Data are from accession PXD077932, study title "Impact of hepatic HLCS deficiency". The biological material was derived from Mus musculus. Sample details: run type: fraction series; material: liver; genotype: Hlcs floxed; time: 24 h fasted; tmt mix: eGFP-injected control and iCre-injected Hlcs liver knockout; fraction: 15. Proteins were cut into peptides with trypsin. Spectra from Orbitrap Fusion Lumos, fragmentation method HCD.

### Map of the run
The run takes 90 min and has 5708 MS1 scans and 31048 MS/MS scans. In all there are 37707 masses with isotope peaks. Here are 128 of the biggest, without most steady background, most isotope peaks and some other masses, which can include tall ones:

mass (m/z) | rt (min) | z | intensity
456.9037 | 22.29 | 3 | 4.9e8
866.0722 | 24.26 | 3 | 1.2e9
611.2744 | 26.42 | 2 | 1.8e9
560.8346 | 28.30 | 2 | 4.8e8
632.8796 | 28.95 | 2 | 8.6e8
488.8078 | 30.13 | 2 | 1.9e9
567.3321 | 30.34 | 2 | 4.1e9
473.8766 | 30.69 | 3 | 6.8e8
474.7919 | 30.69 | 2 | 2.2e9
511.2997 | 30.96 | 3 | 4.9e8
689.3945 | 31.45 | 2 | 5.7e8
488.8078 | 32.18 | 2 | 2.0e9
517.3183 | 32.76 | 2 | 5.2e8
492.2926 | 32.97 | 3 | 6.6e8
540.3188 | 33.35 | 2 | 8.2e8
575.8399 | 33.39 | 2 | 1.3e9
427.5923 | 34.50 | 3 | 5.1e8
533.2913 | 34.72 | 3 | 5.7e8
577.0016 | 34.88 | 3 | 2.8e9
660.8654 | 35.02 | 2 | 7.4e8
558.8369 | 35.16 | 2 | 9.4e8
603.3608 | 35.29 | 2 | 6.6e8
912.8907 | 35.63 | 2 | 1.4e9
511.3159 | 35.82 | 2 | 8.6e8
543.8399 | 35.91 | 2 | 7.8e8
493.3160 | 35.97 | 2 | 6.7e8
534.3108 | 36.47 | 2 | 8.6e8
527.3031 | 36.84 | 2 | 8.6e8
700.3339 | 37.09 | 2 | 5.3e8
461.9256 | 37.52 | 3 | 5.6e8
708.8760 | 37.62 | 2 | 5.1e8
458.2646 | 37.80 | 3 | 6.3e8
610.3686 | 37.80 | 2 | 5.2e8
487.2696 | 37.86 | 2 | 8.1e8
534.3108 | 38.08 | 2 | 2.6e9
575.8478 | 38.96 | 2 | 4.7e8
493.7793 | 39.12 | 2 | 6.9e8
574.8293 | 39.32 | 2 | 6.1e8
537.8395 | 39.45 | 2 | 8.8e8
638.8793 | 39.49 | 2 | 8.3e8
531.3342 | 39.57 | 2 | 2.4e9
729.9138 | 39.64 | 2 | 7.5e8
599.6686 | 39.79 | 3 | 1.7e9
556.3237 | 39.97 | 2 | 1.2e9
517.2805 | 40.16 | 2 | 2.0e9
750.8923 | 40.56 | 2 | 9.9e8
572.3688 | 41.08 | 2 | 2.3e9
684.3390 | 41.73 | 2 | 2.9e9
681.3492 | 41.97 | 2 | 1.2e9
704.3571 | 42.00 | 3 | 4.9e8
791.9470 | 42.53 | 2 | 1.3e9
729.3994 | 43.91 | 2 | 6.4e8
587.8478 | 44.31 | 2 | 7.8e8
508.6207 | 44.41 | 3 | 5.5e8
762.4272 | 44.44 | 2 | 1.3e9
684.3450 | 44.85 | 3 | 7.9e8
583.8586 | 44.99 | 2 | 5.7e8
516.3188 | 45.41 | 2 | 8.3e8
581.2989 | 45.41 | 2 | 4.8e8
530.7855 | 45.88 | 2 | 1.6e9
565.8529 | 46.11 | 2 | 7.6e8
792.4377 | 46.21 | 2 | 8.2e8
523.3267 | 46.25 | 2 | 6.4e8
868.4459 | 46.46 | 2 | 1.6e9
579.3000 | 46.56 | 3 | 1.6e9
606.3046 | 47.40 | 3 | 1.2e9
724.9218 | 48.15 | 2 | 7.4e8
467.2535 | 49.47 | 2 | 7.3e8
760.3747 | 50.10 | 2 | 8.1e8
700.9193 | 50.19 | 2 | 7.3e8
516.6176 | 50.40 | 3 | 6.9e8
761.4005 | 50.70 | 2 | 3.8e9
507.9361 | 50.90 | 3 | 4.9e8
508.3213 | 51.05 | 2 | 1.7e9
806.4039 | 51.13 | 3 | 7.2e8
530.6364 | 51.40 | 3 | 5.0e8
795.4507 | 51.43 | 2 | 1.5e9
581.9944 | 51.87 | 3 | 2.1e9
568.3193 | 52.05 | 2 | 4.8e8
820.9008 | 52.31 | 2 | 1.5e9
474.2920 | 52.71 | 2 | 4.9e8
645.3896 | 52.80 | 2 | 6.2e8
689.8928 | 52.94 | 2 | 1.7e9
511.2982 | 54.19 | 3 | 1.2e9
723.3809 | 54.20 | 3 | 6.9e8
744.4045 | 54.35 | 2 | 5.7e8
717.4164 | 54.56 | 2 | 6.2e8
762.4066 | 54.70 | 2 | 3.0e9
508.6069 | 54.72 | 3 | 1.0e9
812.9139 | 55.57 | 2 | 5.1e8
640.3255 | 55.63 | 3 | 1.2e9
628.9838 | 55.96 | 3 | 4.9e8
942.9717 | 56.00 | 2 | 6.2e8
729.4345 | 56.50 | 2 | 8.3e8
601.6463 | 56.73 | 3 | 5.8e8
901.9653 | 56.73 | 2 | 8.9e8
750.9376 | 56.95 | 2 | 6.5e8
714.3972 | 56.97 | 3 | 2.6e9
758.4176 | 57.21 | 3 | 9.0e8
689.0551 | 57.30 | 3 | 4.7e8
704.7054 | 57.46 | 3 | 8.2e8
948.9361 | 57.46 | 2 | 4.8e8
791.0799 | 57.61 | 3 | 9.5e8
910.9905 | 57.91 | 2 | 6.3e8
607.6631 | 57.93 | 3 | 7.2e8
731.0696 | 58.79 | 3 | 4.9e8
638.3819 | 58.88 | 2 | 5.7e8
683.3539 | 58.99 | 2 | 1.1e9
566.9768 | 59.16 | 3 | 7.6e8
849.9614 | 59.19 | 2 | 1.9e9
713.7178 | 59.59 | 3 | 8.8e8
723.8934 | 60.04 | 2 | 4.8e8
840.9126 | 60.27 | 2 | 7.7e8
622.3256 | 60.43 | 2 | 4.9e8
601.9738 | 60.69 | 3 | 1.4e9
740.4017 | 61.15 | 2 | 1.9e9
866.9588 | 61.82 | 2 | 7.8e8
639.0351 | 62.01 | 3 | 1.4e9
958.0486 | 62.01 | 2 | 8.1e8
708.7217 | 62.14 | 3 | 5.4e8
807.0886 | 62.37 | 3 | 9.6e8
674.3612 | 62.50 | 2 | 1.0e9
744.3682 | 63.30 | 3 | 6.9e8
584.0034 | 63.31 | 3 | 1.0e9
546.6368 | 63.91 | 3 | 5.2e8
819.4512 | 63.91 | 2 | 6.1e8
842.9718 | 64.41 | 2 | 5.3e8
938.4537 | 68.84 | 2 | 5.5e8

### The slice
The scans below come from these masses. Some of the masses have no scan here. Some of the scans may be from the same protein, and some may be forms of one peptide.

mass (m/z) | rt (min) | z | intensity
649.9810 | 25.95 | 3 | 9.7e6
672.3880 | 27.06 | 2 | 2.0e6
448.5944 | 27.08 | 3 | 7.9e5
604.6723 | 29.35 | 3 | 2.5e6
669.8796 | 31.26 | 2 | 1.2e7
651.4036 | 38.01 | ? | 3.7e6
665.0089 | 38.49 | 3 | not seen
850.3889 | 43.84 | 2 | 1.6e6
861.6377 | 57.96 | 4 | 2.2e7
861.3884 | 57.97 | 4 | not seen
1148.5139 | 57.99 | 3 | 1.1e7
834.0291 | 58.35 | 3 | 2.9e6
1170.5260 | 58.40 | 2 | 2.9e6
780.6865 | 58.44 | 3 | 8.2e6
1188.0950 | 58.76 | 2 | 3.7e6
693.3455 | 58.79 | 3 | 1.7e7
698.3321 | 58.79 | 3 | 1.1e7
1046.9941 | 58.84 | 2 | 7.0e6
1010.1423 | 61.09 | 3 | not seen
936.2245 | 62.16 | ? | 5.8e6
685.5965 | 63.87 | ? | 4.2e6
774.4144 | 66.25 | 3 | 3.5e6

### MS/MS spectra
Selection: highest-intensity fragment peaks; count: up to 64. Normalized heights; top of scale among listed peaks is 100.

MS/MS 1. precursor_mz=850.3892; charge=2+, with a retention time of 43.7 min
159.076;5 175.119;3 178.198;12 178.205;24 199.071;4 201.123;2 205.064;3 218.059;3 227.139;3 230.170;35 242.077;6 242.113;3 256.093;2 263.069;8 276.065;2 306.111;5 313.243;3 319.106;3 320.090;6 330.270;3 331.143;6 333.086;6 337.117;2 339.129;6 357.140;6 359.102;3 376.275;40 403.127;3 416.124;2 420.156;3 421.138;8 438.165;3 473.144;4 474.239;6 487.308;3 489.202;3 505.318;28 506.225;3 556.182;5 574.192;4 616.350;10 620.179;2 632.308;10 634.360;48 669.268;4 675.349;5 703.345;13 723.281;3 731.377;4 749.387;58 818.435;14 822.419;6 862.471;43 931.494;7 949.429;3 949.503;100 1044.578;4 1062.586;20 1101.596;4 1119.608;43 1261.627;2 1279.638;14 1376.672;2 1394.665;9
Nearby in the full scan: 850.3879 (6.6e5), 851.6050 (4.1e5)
Peak identities:
y1 +K[+229.1629]	376.275
y2 +E	505.318
y3 +E	634.360
y4 +D	749.387
y5 +L	862.471
y6 +S	949.503
y7 +L	1062.586
y8 +G	1119.608
y9 +C[+57.0215]	1279.638
y10 +D	1394.665
b2 +TG	159.076
b3 +M[+15.9949]	306.111
b4 +D	421.138
y2-18	487.308
y3-18	616.350
y4-18	731.377
y6-18	931.494
y7-18	1044.578
y8-18	1101.596
y9-18	1261.627
b3-64	242.113
b4-64	357.140
b4-18	403.127
b6-64	574.192
b6-18	620.179
int LS	201.123
int GM[+15.9949]	205.064
int C[+57.0215]G	218.059
int M[+15.9949]D	263.069
int DC[+57.0215]	276.065
int GM[+15.9949]D	320.090
int C[+57.0215]GL	331.143
int DC[+57.0215]G	333.086
tag ion	230.170
Proposed sequence: TGM[+15.9949]DC[+57.0215]GLSLDEEK[+229.1629]
Estimated probability: 99%

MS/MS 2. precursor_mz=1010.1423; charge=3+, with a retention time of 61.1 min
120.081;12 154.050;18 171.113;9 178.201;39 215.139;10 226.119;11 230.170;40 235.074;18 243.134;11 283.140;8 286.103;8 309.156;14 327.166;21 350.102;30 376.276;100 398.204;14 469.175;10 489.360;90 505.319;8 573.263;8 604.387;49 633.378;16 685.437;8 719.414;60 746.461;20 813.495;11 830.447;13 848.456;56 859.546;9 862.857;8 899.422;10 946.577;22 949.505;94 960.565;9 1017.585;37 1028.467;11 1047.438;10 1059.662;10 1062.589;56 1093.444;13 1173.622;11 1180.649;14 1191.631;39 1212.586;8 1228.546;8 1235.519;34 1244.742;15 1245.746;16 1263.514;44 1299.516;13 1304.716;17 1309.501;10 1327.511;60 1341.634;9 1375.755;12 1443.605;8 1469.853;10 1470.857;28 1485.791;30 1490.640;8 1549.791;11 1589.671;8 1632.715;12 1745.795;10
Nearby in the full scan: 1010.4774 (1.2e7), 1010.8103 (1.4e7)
Peak identities:
y1 +K[+229.1629]	376.276
y2 +I	489.360
y3 +D	604.387
y4 +D	719.414
y5 +E	848.456
y6 +T	949.505
y7 +L	1062.589
y8 +E	1191.631
y9 +L	1304.716
y10 +A	1375.755
b2 +SM[+15.9949]	235.074
b3 +D	350.102
b11	1327.511
b15^2+	862.857
y5-18	830.447
y8-18	1173.622
y11-18	1485.791
b3-64	286.103
b9-64	1047.438
b11-64	1263.514
b11-18	1309.501
b14-64	1589.671
a11	1299.516
int LT	215.139
int LE	243.134
int PTQ-18	309.156
int PTQ	327.166
int PTQA	398.204
imm(F)	120.081
tag ion	230.170
Proposed sequence: SM[+15.9949]DFEEAERSEPTQALELTEDDIK[+229.1629]
Estimated probability: 99%

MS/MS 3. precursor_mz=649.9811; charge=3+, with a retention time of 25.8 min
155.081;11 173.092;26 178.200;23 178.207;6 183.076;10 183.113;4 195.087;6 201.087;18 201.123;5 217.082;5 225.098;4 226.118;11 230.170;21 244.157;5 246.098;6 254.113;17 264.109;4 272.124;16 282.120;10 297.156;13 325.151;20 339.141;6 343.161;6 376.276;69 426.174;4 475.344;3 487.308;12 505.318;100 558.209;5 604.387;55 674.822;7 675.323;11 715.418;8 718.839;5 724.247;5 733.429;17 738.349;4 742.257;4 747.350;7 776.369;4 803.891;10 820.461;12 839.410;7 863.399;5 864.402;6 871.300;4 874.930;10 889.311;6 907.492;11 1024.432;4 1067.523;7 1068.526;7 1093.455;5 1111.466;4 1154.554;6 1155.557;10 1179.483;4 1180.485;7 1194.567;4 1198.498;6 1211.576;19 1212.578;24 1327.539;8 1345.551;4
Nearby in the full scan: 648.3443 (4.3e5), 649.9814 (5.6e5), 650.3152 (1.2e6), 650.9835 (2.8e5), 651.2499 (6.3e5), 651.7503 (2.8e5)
Peak identities:
y1 +K[+229.1629]	376.276
y2 +E	505.318
y3 +V	604.387
y4 +E	733.429
y5 +S	820.461
y6 +S	907.492
y7 +C[+57.0215]	1067.523
y8 +S	1154.554
y9 +G	1211.576
y10^2+ +H	674.822
b2 +EA	201.087
b3 +A	272.124
b4 +A	343.161
y2-18	487.308
y2-18^2+	244.157
y4-18	715.418
b2-18	183.076
b3-18	254.113
b4-18	325.151
b9-18	776.369
b10-18	863.399
a2	173.092
int HG	195.087
int SE	217.082
int SH	225.098
int GSH-18	264.109
int GSH	282.120
int GSHG	339.141
tag ion	230.170
y10^2+ isotope	675.323
y7 isotope	1068.526
y9 isotope	1212.578
Proposed sequence: EAAALGSHGSC[+57.0215]SSEVEK[+229.1629]
Estimated probability: 99%

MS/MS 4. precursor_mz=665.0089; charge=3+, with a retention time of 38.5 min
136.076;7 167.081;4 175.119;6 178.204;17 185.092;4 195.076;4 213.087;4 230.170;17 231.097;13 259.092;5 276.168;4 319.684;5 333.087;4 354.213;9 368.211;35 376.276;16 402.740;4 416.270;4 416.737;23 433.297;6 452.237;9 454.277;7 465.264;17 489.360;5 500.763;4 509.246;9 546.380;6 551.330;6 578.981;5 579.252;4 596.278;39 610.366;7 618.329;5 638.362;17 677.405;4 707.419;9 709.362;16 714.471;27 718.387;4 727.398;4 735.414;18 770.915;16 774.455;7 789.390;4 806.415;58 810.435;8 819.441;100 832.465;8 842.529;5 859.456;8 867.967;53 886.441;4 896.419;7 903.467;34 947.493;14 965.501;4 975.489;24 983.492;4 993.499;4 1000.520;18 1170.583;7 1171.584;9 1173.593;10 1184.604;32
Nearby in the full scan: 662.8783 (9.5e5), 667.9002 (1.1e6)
Peak identities: none made
Proposed sequence: unknown

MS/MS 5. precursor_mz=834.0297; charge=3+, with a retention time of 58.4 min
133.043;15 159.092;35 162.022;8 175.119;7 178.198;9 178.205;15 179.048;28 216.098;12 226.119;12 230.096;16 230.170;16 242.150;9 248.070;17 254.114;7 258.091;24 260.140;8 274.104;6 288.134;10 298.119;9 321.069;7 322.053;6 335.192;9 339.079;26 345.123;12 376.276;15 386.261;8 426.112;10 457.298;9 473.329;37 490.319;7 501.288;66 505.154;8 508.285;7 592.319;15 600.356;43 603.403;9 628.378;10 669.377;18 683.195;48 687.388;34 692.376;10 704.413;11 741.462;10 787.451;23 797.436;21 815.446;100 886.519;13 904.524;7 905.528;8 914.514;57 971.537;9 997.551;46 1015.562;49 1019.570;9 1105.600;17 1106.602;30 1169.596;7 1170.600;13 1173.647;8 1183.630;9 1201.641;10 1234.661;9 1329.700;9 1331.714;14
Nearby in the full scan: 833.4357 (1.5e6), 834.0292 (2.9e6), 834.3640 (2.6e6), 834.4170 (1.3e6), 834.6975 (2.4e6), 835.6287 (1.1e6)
Peak identities:
y1 +C[+57.0215]	179.048
y2 +C[+57.0215]	339.079
y3 +S	426.112
y5 +PC[+57.0215]	683.195
b2 +[+229.1629]-GV	386.261
b3 +D	501.288
b4 +V	600.356
b5 +S	687.388
b6 +Q	815.446
b7 +V	914.514
b8 +T	1015.562
b9 +W	1201.641
b10 +Q	1329.700
y2-18	321.069
b5-18	669.377
b6-18	797.436
b8-18	997.551
b9-18	1183.630
a6	787.451
a7	886.519
a9	1173.647
int SQ	216.098
int PC[+57.0215]-28	230.096
int C[+57.0215]S	248.070
int PC[+57.0215]	258.091
int TW-28	260.140
int GDT	274.104
int TW	288.134
int PC[+57.0215]S	345.123
int PC[+57.0215]SC[+57.0215]	505.154
imm(C(cam))	133.043
imm(W)	159.092
tag ion	230.170
Proposed sequence: [+229.1629]-GVDVSQVTWQSQGDTPC[+57.0215]SC[+57.0215]C[+57.0215]
Estimated probability: 99%

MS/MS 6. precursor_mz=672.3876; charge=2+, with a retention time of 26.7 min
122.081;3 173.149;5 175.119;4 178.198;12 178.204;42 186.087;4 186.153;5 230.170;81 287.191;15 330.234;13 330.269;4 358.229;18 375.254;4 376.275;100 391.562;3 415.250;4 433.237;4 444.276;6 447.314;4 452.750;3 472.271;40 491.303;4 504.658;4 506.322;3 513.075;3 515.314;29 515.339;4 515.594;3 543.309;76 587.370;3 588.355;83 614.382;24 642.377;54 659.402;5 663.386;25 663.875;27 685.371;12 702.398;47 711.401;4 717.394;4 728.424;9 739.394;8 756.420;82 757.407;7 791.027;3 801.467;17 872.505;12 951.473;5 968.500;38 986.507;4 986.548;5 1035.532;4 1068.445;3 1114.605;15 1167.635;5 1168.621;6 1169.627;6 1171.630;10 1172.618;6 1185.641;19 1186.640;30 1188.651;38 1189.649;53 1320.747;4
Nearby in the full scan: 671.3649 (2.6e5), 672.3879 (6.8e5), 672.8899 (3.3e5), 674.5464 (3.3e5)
Peak identities:
y1 +K[+229.1629]	376.275
y2 +D	491.303
y3 +P	588.355
y4 +N	702.398
y5 +V	801.467
y6 +A	872.505
y7 +N	986.548
b1 +[+229.1629]-G	287.191
b2 +A	358.229
b3 +N	472.271
b4 +A	543.309
b5 +V	642.377
b6 +N	756.420
b8 +PD	968.500
y4-17	685.371
b6-17	739.394
b8-17	951.473
a2	330.234
a3	444.276
a4	515.314
a5	614.382
a6	728.424
prec-18^2+	663.386
prec-17^2+	663.875
int AN	186.087
tag ion	230.170
Proposed sequence: [+229.1629]-GANAVNPDK[+229.1629]
Estimated probability: 99%

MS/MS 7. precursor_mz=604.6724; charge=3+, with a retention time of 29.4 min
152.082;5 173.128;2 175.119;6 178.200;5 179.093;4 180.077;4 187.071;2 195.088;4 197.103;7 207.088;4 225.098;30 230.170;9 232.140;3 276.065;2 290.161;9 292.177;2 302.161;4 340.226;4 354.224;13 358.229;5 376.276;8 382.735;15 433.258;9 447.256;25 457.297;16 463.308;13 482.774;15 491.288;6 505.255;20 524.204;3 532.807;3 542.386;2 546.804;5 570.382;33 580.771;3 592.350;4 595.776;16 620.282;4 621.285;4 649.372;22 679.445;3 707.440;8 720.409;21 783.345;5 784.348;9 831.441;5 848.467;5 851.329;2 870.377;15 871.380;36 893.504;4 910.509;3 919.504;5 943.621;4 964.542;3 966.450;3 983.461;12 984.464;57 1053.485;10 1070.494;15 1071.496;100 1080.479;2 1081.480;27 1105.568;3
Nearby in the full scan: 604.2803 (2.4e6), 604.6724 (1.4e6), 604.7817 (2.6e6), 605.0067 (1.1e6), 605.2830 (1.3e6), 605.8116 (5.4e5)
Peak identities:
y1 +K[+229.1629]	376.276
y2 +S	463.308
y3 +E	592.350
y4 +G	649.372
y5 +A	720.409
y6 +Q	848.467
y7 +A	919.504
y9 +GE	1105.568
b1 +[+229.1629]-Q	358.229
b2 +V	457.297
b3 +L	570.382
b4 +H	707.440
b4^2+	354.224
b5^2+ +G	382.735
b6 +E	893.504
b6^2+	447.256
b7 +A	964.542
b7^2+	482.774
b8^2+ +Q	546.804
y6-17	831.441
a3	542.386
a4	679.445
tag ion	230.170
Proposed sequence: [+229.1629]-QVLHGEAQAGESK[+229.1629]
Estimated probability: 99%

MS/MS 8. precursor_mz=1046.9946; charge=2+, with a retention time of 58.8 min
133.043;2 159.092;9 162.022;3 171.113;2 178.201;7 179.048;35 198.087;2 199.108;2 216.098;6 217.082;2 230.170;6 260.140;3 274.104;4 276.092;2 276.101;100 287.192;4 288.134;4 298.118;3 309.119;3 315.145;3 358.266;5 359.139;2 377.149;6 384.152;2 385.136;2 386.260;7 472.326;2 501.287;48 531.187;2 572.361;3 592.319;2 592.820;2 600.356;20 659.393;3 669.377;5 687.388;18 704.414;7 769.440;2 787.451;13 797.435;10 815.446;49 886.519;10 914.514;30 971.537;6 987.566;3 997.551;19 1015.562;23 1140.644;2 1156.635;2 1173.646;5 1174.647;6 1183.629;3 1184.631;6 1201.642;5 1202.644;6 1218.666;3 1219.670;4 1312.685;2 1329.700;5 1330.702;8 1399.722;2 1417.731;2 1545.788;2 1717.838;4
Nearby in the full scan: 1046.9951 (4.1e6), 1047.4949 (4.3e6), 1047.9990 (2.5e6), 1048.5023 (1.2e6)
Compared with scan 5, this peptide measures about 407.09 Da lighter. The peaks in common include scan 5's b4, b5, b6, b7, b8, b9, b10 and y1. Moved by the same mass: scan 5's y5 to 276.101 (y2 here).
Peak identities:
y1 +C[+57.0215]	179.048
y2 +P	276.101
y3 +T	377.149
b1 +[+229.1629]-G	287.192
b2 +V	386.260
b3 +D	501.287
b4 +V	600.356
b5 +S	687.388
b6 +Q	815.446
b7 +V	914.514
b8 +T	1015.562
b9 +W	1201.642
b10 +Q	1329.700
y3-18	359.139
y5-18	531.187
b5-18	669.377
b6-18	797.435
b8-18	997.551
b9-18	1183.629
b10-17	1312.685
a2	358.266
a4	572.361
a5	659.393
a6	787.451
a7	886.519
a8	987.566
a9	1173.646
int TP-28	171.113
int SQ-18	198.087
int TP	199.108
int SQ	216.098
int DT	217.082
int TW-28	260.140
int GDT	274.104
int TW	288.134
int WQ	315.145
imm(C(cam))	133.043
imm(W)	159.092
tag ion	230.170
a9 isotope	1174.647
b9 isotope	1202.644
Proposed sequence: [+229.1629]-GVDVSQVTWQSQGDTPC[+57.0215]
Estimated probability: 99%

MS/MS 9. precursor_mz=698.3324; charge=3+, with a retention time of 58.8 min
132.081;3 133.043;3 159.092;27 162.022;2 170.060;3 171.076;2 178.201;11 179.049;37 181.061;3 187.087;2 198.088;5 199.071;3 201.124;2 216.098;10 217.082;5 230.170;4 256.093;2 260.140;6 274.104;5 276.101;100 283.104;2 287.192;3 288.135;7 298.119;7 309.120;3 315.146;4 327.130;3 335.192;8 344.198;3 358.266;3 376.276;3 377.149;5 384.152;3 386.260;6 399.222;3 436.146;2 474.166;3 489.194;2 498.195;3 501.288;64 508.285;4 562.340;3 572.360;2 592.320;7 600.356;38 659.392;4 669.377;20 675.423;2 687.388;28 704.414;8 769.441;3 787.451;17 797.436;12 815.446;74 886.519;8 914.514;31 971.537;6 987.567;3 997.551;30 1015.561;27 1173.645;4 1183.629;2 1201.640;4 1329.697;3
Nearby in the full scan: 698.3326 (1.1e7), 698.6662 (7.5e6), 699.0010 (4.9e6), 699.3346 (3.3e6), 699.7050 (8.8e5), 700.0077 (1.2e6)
The same neutral mass as scan 8, at another charge and at about the same time. Recurring here: that scan's b6, b7, b8, b9, b10, y1, y2 and y3.
Peak identities:
y1 +C[+57.0215]	179.049
y2 +P	276.101
y3 +T	377.149
b1 +[+229.1629]-G	287.192
b2 +V	386.260
b3 +D	501.288
b4 +V	600.356
b5 +S	687.388
b6 +Q	815.446
b7 +V	914.514
b8 +T	1015.561
b9 +W	1201.640
b10 +Q	1329.697
y4-18	474.166
b5-18	669.377
b6-18	797.436
b8-18	997.551
b9-18	1183.629
a2	358.266
a4	572.360
a5	659.392
a6	787.451
a7	886.519
a8	987.567
a9	1173.645
int SQ-18	198.088
int DT-18	199.071
int VT	201.124
int SQ	216.098
int DT	217.082
int GDT-18	256.093
int TW-28	260.140
int GDT	274.104
int TW	288.135
int WQ	315.146
imm(C(cam))	133.043
imm(W)	159.092
tag ion	230.170
Proposed sequence: [+229.1629]-GVDVSQVTWQSQGDTPC[+57.0215]
Estimated probability: 99%

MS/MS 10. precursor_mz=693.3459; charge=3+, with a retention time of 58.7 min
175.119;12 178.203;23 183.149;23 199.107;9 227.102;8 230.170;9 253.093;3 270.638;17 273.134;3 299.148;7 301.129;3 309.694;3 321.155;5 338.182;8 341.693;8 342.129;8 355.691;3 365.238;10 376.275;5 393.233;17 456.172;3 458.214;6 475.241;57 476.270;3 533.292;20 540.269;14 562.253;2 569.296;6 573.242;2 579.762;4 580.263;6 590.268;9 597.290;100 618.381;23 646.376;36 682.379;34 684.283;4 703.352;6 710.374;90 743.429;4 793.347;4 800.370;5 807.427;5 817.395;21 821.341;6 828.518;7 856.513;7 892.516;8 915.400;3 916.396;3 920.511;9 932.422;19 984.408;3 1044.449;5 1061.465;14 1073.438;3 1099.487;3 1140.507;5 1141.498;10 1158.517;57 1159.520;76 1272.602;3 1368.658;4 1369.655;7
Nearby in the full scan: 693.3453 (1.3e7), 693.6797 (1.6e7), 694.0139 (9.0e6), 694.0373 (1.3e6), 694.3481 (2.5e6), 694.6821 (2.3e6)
Peak identities:
y1 +R	175.119
y2 +Y	338.182
y3 +H	475.241
y4 +D	590.268
y5 +L	703.352
y6 +N	817.395
y7 +D	932.422
y8 +E	1061.465
y9 +P	1158.517
y9^2+	579.762
y11 +PI	1368.658
b1 +[+229.1629]-Y	393.233
b2 +M[+15.9949]	540.269
b3 +G	597.290
b4 +L	710.374
b5 +P	807.427
b6 +I	920.511
y2-17	321.155
y3-17	458.214
y4-17	573.242
y6-17	800.370
y7-17	915.400
y9-18	1140.507
y9-17	1141.498
b2-64	476.270
b3-64	533.292
b4-64	646.376
b5-64	743.429
b6-64	856.513
a1	365.238
a3	569.296
a4	682.379
a6	892.516
int PE-28	199.107
int PE	227.102
int DH	253.093
int HY-28	273.134
int HY	301.129
int PED	342.129
int PEDN	456.172
int PEDNLD	684.283
tag ion	230.170
y7-17 isotope	916.396
y9 isotope	1159.520
Proposed sequence: [+229.1629]-YM[+15.9949]GLPIPEDNLDHYR
Estimated probability: 99%

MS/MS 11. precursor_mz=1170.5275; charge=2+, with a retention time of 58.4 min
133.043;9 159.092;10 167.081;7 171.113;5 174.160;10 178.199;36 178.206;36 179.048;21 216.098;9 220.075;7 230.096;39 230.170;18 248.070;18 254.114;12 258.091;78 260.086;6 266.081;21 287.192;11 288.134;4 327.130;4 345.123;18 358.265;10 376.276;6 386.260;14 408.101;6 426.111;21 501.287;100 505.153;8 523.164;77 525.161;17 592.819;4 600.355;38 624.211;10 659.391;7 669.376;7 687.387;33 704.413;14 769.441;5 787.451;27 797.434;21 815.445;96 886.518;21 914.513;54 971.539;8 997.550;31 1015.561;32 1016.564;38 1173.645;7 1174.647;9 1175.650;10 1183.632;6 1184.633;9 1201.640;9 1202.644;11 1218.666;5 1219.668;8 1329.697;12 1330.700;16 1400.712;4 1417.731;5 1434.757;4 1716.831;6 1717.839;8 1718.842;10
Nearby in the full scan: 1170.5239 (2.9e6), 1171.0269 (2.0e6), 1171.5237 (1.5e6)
Against scan 5, this peptide measures about 160.03 Da lighter. Shared peaks include that scan's b4, b5, b6, b7, b8, b9, b10 and y1. Moved by the same mass: scan 5's y3 to 266.081 (y2 here), y5 to 523.164 (y4 here).
Peak identities:
y1 +C[+57.0215]	179.048
y2 +S	266.081
y3 +C[+57.0215]	426.111
y4 +P	523.164
y5 +T	624.211
b1 +[+229.1629]-G	287.192
b2 +V	386.260
b3 +D	501.287
b4 +V	600.355
b5 +S	687.387
b6 +Q	815.445
b7 +V	914.513
b8 +T	1015.561
b9 +W	1201.640
b10 +Q	1329.697
b14	1716.831
y2-18	248.070
y3-18	408.101
y4-18	505.153
b5-18	669.376
b6-18	797.434
b8-18	997.550
b9-18	1183.632
a2	358.265
a5	659.391
a6	787.451
a7	886.518
a9	1173.645
int SQ	216.098
int PC[+57.0215]-28	230.096
int PC[+57.0215]	258.091
int TW	288.134
int PC[+57.0215]S	345.123
imm(C(cam))	133.043
imm(W)	159.092
tag ion	230.170
b8 isotope	1016.564
a9 isotope	1174.647
a9 2nd isotope	1175.650
b9 isotope	1202.644
b10 isotope	1330.700
b14 isotope	1717.839
b14 2nd isotope	1718.842
Proposed sequence: [+229.1629]-GVDVSQVTWQSQGDTPC[+57.0215]SC[+57.0215]
Estimated probability: 99%

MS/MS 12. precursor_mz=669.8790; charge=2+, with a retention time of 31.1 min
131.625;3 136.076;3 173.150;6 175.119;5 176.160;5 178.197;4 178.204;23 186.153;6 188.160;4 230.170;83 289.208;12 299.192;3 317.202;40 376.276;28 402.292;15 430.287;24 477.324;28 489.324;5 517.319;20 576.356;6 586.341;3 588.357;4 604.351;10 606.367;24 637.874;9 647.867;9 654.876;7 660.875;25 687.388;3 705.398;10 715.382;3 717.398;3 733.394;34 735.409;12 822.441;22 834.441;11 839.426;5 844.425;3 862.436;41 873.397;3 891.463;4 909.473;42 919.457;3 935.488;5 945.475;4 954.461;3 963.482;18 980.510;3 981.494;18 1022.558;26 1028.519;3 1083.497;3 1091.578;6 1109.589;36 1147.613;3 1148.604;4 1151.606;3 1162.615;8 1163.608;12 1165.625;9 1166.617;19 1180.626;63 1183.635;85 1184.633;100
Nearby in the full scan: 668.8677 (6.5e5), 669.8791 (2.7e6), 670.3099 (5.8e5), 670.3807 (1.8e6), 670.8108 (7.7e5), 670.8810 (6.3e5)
Peak identities:
y1 +K[+229.1629]	376.276
y2 +T	477.324
y3 +E	606.367
y4 +E	735.409
y5 +S	822.441
y6 +S	909.473
y7 +L	1022.558
b1 +[+229.1629]-S	317.202
b2 +L	430.287
b3 +S	517.319
b4 +S	604.351
b5 +E	733.394
b6 +E	862.436
b7 +T	963.482
y3-18	588.357
y4-18	717.398
y6-18	891.463
b4-18	586.341
b5-18	715.382
b6-18	844.425
b7-18	945.475
a1	289.208
a2	402.292
a3	489.324
a4	576.356
a5	705.398
a6	834.441
a7	935.488
prec-18^2+	660.875
tag ion	230.170
Proposed sequence: [+229.1629]-SLSSEETK[+229.1629]
Estimated probability: 99%

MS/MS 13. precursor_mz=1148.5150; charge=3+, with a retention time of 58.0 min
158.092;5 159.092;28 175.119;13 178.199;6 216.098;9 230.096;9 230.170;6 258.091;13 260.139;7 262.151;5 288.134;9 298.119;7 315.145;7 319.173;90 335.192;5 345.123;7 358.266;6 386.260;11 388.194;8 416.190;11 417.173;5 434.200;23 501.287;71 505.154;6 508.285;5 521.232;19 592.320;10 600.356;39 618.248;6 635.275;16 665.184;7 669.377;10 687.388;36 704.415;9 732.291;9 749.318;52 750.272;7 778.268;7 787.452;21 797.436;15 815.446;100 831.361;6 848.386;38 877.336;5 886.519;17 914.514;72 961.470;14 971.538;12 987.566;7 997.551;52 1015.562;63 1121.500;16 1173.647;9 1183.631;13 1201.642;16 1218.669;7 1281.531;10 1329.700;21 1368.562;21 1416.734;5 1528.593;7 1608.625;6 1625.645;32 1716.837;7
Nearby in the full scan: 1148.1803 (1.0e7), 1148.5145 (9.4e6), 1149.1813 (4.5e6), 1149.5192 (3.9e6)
Peak identities:
y1 +R	175.119
y2 +S	262.151
y3 +G	319.173
y4 +N[+0.9840]	434.200
y5 +S	521.232
y6 +N	635.275
y7 +N	749.318
y8 +V	848.386
y9 +I	961.470
y10 +C[+57.0215]	1121.500
y11 +C[+57.0215]	1281.531
y12 +S	1368.562
y13 +C[+57.0215]	1528.593
y14 +P	1625.645
b2 +[+229.1629]-GV	386.260
b3 +D	501.287
b4 +V	600.356
b5 +S	687.388
b6 +Q	815.446
b7 +V	914.514
b8 +T	1015.562
b9 +W	1201.642
b10 +Q	1329.700
b11 +S	1416.734
b14 +QGD	1716.837
y1-17	158.092
y4-18	416.190
y4-17	417.173
y6-17	618.248
y7-17	732.291
y8-17	831.361
y14-17	1608.625
b5-18	669.377
b6-18	797.436
b8-18	997.551
b9-18	1183.631
a2	358.266
a6	787.452
a7	886.519
a8	987.566
a9	1173.647
int SQ	216.098
int PC[+57.0215]-28	230.096
int PC[+57.0215]	258.091
int TW-28	260.139
int TW	288.134
int WQ	315.145
int PC[+57.0215]S	345.123
int PC[+57.0215]SC[+57.0215]	505.154
int PC[+57.0215]SC[+57.0215]C[+57.0215]	665.184
int PC[+57.0215]SC[+57.0215]C[+57.0215]I	778.268
imm(W)	159.092
tag ion	230.170
Proposed sequence: [+229.1629]-GVDVSQVTWQSQGDTPC[+57.0215]SC[+57.0215]C[+57.0215]IVNNSN[+0.9840]GSR picked at isotope +1
Estimated probability: 90%

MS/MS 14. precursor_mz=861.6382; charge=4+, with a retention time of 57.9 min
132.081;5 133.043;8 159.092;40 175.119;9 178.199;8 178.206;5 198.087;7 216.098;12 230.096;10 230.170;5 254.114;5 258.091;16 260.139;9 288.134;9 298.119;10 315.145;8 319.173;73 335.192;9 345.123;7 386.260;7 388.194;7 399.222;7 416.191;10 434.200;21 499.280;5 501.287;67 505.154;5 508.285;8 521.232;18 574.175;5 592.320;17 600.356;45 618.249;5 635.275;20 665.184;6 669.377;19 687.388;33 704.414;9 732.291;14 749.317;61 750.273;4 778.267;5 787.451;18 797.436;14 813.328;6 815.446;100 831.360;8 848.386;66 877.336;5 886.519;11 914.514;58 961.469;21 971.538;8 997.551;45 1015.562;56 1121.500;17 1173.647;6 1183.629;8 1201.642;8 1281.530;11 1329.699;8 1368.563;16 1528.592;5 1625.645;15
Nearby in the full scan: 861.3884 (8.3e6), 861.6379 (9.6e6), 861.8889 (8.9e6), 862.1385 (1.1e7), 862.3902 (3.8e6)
Peak identities:
y1 +R	175.119
y3 +GS	319.173
y4 +N[+0.9840]	434.200
y5 +S	521.232
y6 +N	635.275
y7 +N	749.317
y8 +V	848.386
y9 +I	961.469
y10 +C[+57.0215]	1121.500
y11 +C[+57.0215]	1281.530
y12 +S	1368.563
y13 +C[+57.0215]	1528.592
y14 +P	1625.645
y14^2+	813.328
b2 +[+229.1629]-GV	386.260
b3 +D	501.287
b4 +V	600.356
b5 +S	687.388
b6 +Q	815.446
b7 +V	914.514
b8 +T	1015.562
b9 +W	1201.642
b10 +Q	1329.699
y4-18	416.191
y6-17	618.249
y7-17	732.291
y8-17	831.360
b5-18	669.377
b6-18	797.436
b8-18	997.551
b9-18	1183.629
a6	787.451
a7	886.519
a9	1173.647
int SQ-18	198.087
int SQ	216.098
int PC[+57.0215]-28	230.096
int PC[+57.0215]	258.091
int TW-28	260.139
int TW	288.134
int WQ	315.145
int PC[+57.0215]S	345.123
int PC[+57.0215]SC[+57.0215]	505.154
int PC[+57.0215]SC[+57.0215]C[+57.0215]	665.184
int PC[+57.0215]SC[+57.0215]C[+57.0215]I	778.267
imm(C(cam))	133.043
imm(W)	159.092
tag ion	230.170
Proposed sequence: [+229.1629]-GVDVSQVTWQSQGDTPC[+57.0215]SC[+57.0215]C[+57.0215]IVNNSN[+0.9840]GSR picked at isotope +1
Estimated probability: 90%

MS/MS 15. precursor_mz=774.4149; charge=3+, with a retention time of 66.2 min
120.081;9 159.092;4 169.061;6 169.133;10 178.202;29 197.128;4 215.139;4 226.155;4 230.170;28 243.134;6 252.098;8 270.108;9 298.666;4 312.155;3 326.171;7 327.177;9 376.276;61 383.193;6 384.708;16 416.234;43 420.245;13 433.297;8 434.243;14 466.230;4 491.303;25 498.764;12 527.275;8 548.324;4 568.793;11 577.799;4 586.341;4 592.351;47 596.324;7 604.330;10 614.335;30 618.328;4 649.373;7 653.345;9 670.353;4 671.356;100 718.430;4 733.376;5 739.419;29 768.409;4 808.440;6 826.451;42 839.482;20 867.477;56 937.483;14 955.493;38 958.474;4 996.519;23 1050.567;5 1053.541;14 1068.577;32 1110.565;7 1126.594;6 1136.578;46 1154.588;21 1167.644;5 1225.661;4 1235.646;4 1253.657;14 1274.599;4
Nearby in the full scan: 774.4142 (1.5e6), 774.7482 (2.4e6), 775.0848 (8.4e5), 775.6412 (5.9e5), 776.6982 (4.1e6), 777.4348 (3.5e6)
Peak identities:
y1 +K[+229.1629]	376.276
y2 +D	491.303
y3 +T	592.351
y4 +F	739.419
y5 +S	826.451
y6 +E	955.493
y7 +I	1068.577
y8 +V	1167.644
b2 +[+229.1629]-AD	416.234
b4 +PT	614.335
b5 +G	671.356
b6 +P	768.409
b7 +V	867.477
b8 +E	996.519
b9 +G	1053.541
b10 +T	1154.588
b11 +V	1253.657
y5-18	808.440
y6-18	937.483
y7-18	1050.567
b4-18	596.324
b5-18	653.345
b10-18	1136.578
b11-18	1235.646
a4	586.341
a7	839.482
a10	1126.594
a11	1225.661
int PV-28	169.133
int PV	197.128
int IE-28	215.139
int IE	243.134
int PVE	326.171
int GPVE	383.193
imm(F)	120.081
tag ion	230.170
Proposed sequence: [+229.1629]-ADPTGPVEGTVIESFTDK[+229.1629]
Estimated probability: 99%

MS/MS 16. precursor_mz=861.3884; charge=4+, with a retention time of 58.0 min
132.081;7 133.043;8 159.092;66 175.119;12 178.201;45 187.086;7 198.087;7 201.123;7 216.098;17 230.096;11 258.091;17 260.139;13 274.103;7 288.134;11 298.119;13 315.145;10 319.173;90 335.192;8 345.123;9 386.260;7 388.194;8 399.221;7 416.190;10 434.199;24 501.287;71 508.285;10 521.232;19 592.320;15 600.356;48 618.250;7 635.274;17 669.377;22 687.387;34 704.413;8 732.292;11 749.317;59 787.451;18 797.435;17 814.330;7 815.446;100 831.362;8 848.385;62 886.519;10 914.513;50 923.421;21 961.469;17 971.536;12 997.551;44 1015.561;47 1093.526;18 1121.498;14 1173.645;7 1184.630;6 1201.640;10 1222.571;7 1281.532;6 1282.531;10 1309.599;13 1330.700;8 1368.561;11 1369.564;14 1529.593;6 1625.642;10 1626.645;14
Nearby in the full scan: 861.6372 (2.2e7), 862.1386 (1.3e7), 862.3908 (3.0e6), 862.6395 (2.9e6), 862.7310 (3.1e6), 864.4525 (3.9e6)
Against scan 5, the neutral mass is about 942.46 Da heavier. Shared peaks include that scan's b2, b3, b4, b5, b6, b7, b8 and b9. Moved by the same mass: scan 5's y1 to 1121.498 (y10 here), y2 to 1281.532 (y11 here), y3 to 1368.561 (y12 here), y5 to 1625.642 (y14 here).
Peak identities:
y1 +R	175.119
y3 +GS	319.173
y4 +N[+0.9840]	434.199
y5 +S	521.232
y6 +N	635.274
y7 +N	749.317
y8 +V	848.385
y9 +I	961.469
y10 +C[+57.0215]	1121.498
y11 +C[+57.0215]	1281.532
y12 +S	1368.561
y14 +PC[+57.0215]	1625.642
b2 +[+229.1629]-GV	386.260
b3 +D	501.287
b4 +V	600.356
b5 +S	687.387
b6 +Q	815.446
b7 +V	914.513
b8 +T	1015.561
b9 +W	1201.640
y4-18	416.190
y6-17	618.250
y7-17	732.292
y8-17	831.362
y24-18^2+	1369.564
b5-18	669.377
b6-18	797.435
b8-18	997.551
a6	787.451
a7	886.519
a9	1173.645
int SQ-18	198.087
int VT	201.123
int SQ	216.098
int PC[+57.0215]-28	230.096
int PC[+57.0215]	258.091
int TW-28	260.139
int GDT	274.103
int TW	288.134
int WQ	315.145
int PC[+57.0215]S	345.123
imm(C(cam))	133.043
imm(W)	159.092
y11 isotope	1282.531
y14 isotope	1626.645
Proposed sequence: [+229.1629]-GVDVSQVTWQSQGDTPC[+57.0215]SC[+57.0215]C[+57.0215]IVNNSN[+0.9840]GSR
Estimated probability: 99%

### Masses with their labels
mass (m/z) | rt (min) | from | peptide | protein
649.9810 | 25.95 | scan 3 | EAAALGSHGSC[+57.0215]SSEVEK[+229.1629] | Atp6v1g1
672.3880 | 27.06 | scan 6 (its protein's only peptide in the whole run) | [+229.1629]-GANAVNPDK[+229.1629] | Plod3 (rests on one peptide)
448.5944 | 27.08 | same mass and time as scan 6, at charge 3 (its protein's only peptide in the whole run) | [+229.1629]-GANAVNPDK[+229.1629] | Plod3 (rests on one peptide)
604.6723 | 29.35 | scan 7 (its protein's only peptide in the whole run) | [+229.1629]-QVLHGEAQAGESK[+229.1629] | Mocs3 (rests on one peptide)
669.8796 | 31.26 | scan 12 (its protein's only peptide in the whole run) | [+229.1629]-SLSSEETK[+229.1629] | Sra1 (rests on one peptide)
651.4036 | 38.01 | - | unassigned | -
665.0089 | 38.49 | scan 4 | unassigned | -
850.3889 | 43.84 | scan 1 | TGM[+15.9949]DC[+57.0215]GLSLDEEK[+229.1629] | Mtif2
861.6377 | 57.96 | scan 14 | [+229.1629]-GVDVSQVTWQSQGDTPC[+57.0215]SC[+57.0215]C[+57.0215]IVNNSN[+0.9840]GSR picked at isotope +1 | Khk
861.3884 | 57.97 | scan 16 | [+229.1629]-GVDVSQVTWQSQGDTPC[+57.0215]SC[+57.0215]C[+57.0215]IVNNSN[+0.9840]GSR | Khk
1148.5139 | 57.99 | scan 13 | [+229.1629]-GVDVSQVTWQSQGDTPC[+57.0215]SC[+57.0215]C[+57.0215]IVNNSN[+0.9840]GSR picked at isotope +1 | Khk
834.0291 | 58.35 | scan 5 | [+229.1629]-GVDVSQVTWQSQGDTPC[+57.0215]SC[+57.0215]C[+57.0215] | Khk
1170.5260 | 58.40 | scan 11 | [+229.1629]-GVDVSQVTWQSQGDTPC[+57.0215]SC[+57.0215] | Khk
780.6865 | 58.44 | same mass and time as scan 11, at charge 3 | [+229.1629]-GVDVSQVTWQSQGDTPC[+57.0215]SC[+57.0215] | Khk
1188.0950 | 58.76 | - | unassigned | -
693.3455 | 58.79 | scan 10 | [+229.1629]-YM[+15.9949]GLPIPEDNLDHYR | Dpp4
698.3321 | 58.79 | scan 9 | [+229.1629]-GVDVSQVTWQSQGDTPC[+57.0215] | Khk
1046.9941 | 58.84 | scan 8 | [+229.1629]-GVDVSQVTWQSQGDTPC[+57.0215] | Khk
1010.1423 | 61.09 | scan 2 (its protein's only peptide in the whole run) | SM[+15.9949]DFEEAERSEPTQALELTEDDIK[+229.1629] | Txnl1 (rests on one peptide)
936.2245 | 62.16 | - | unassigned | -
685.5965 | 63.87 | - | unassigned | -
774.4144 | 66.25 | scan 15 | [+229.1629]-ADPTGPVEGTVIESFTDK[+229.1629] | Mtif2

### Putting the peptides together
- Scans 1 and 15: 2 peptides of Translation initiation factor IF-2, mitochondrial (Mtif2, Q91YJ5). These scans cover residues 349-366 and 688-700 of its 727 residues.
- Scans 5, 8, 9, 11, 13, 14 and 16: 4 peptides of Ketohexokinase (Khk, P97328). These scans cover residues 80-108 of its 298 residues.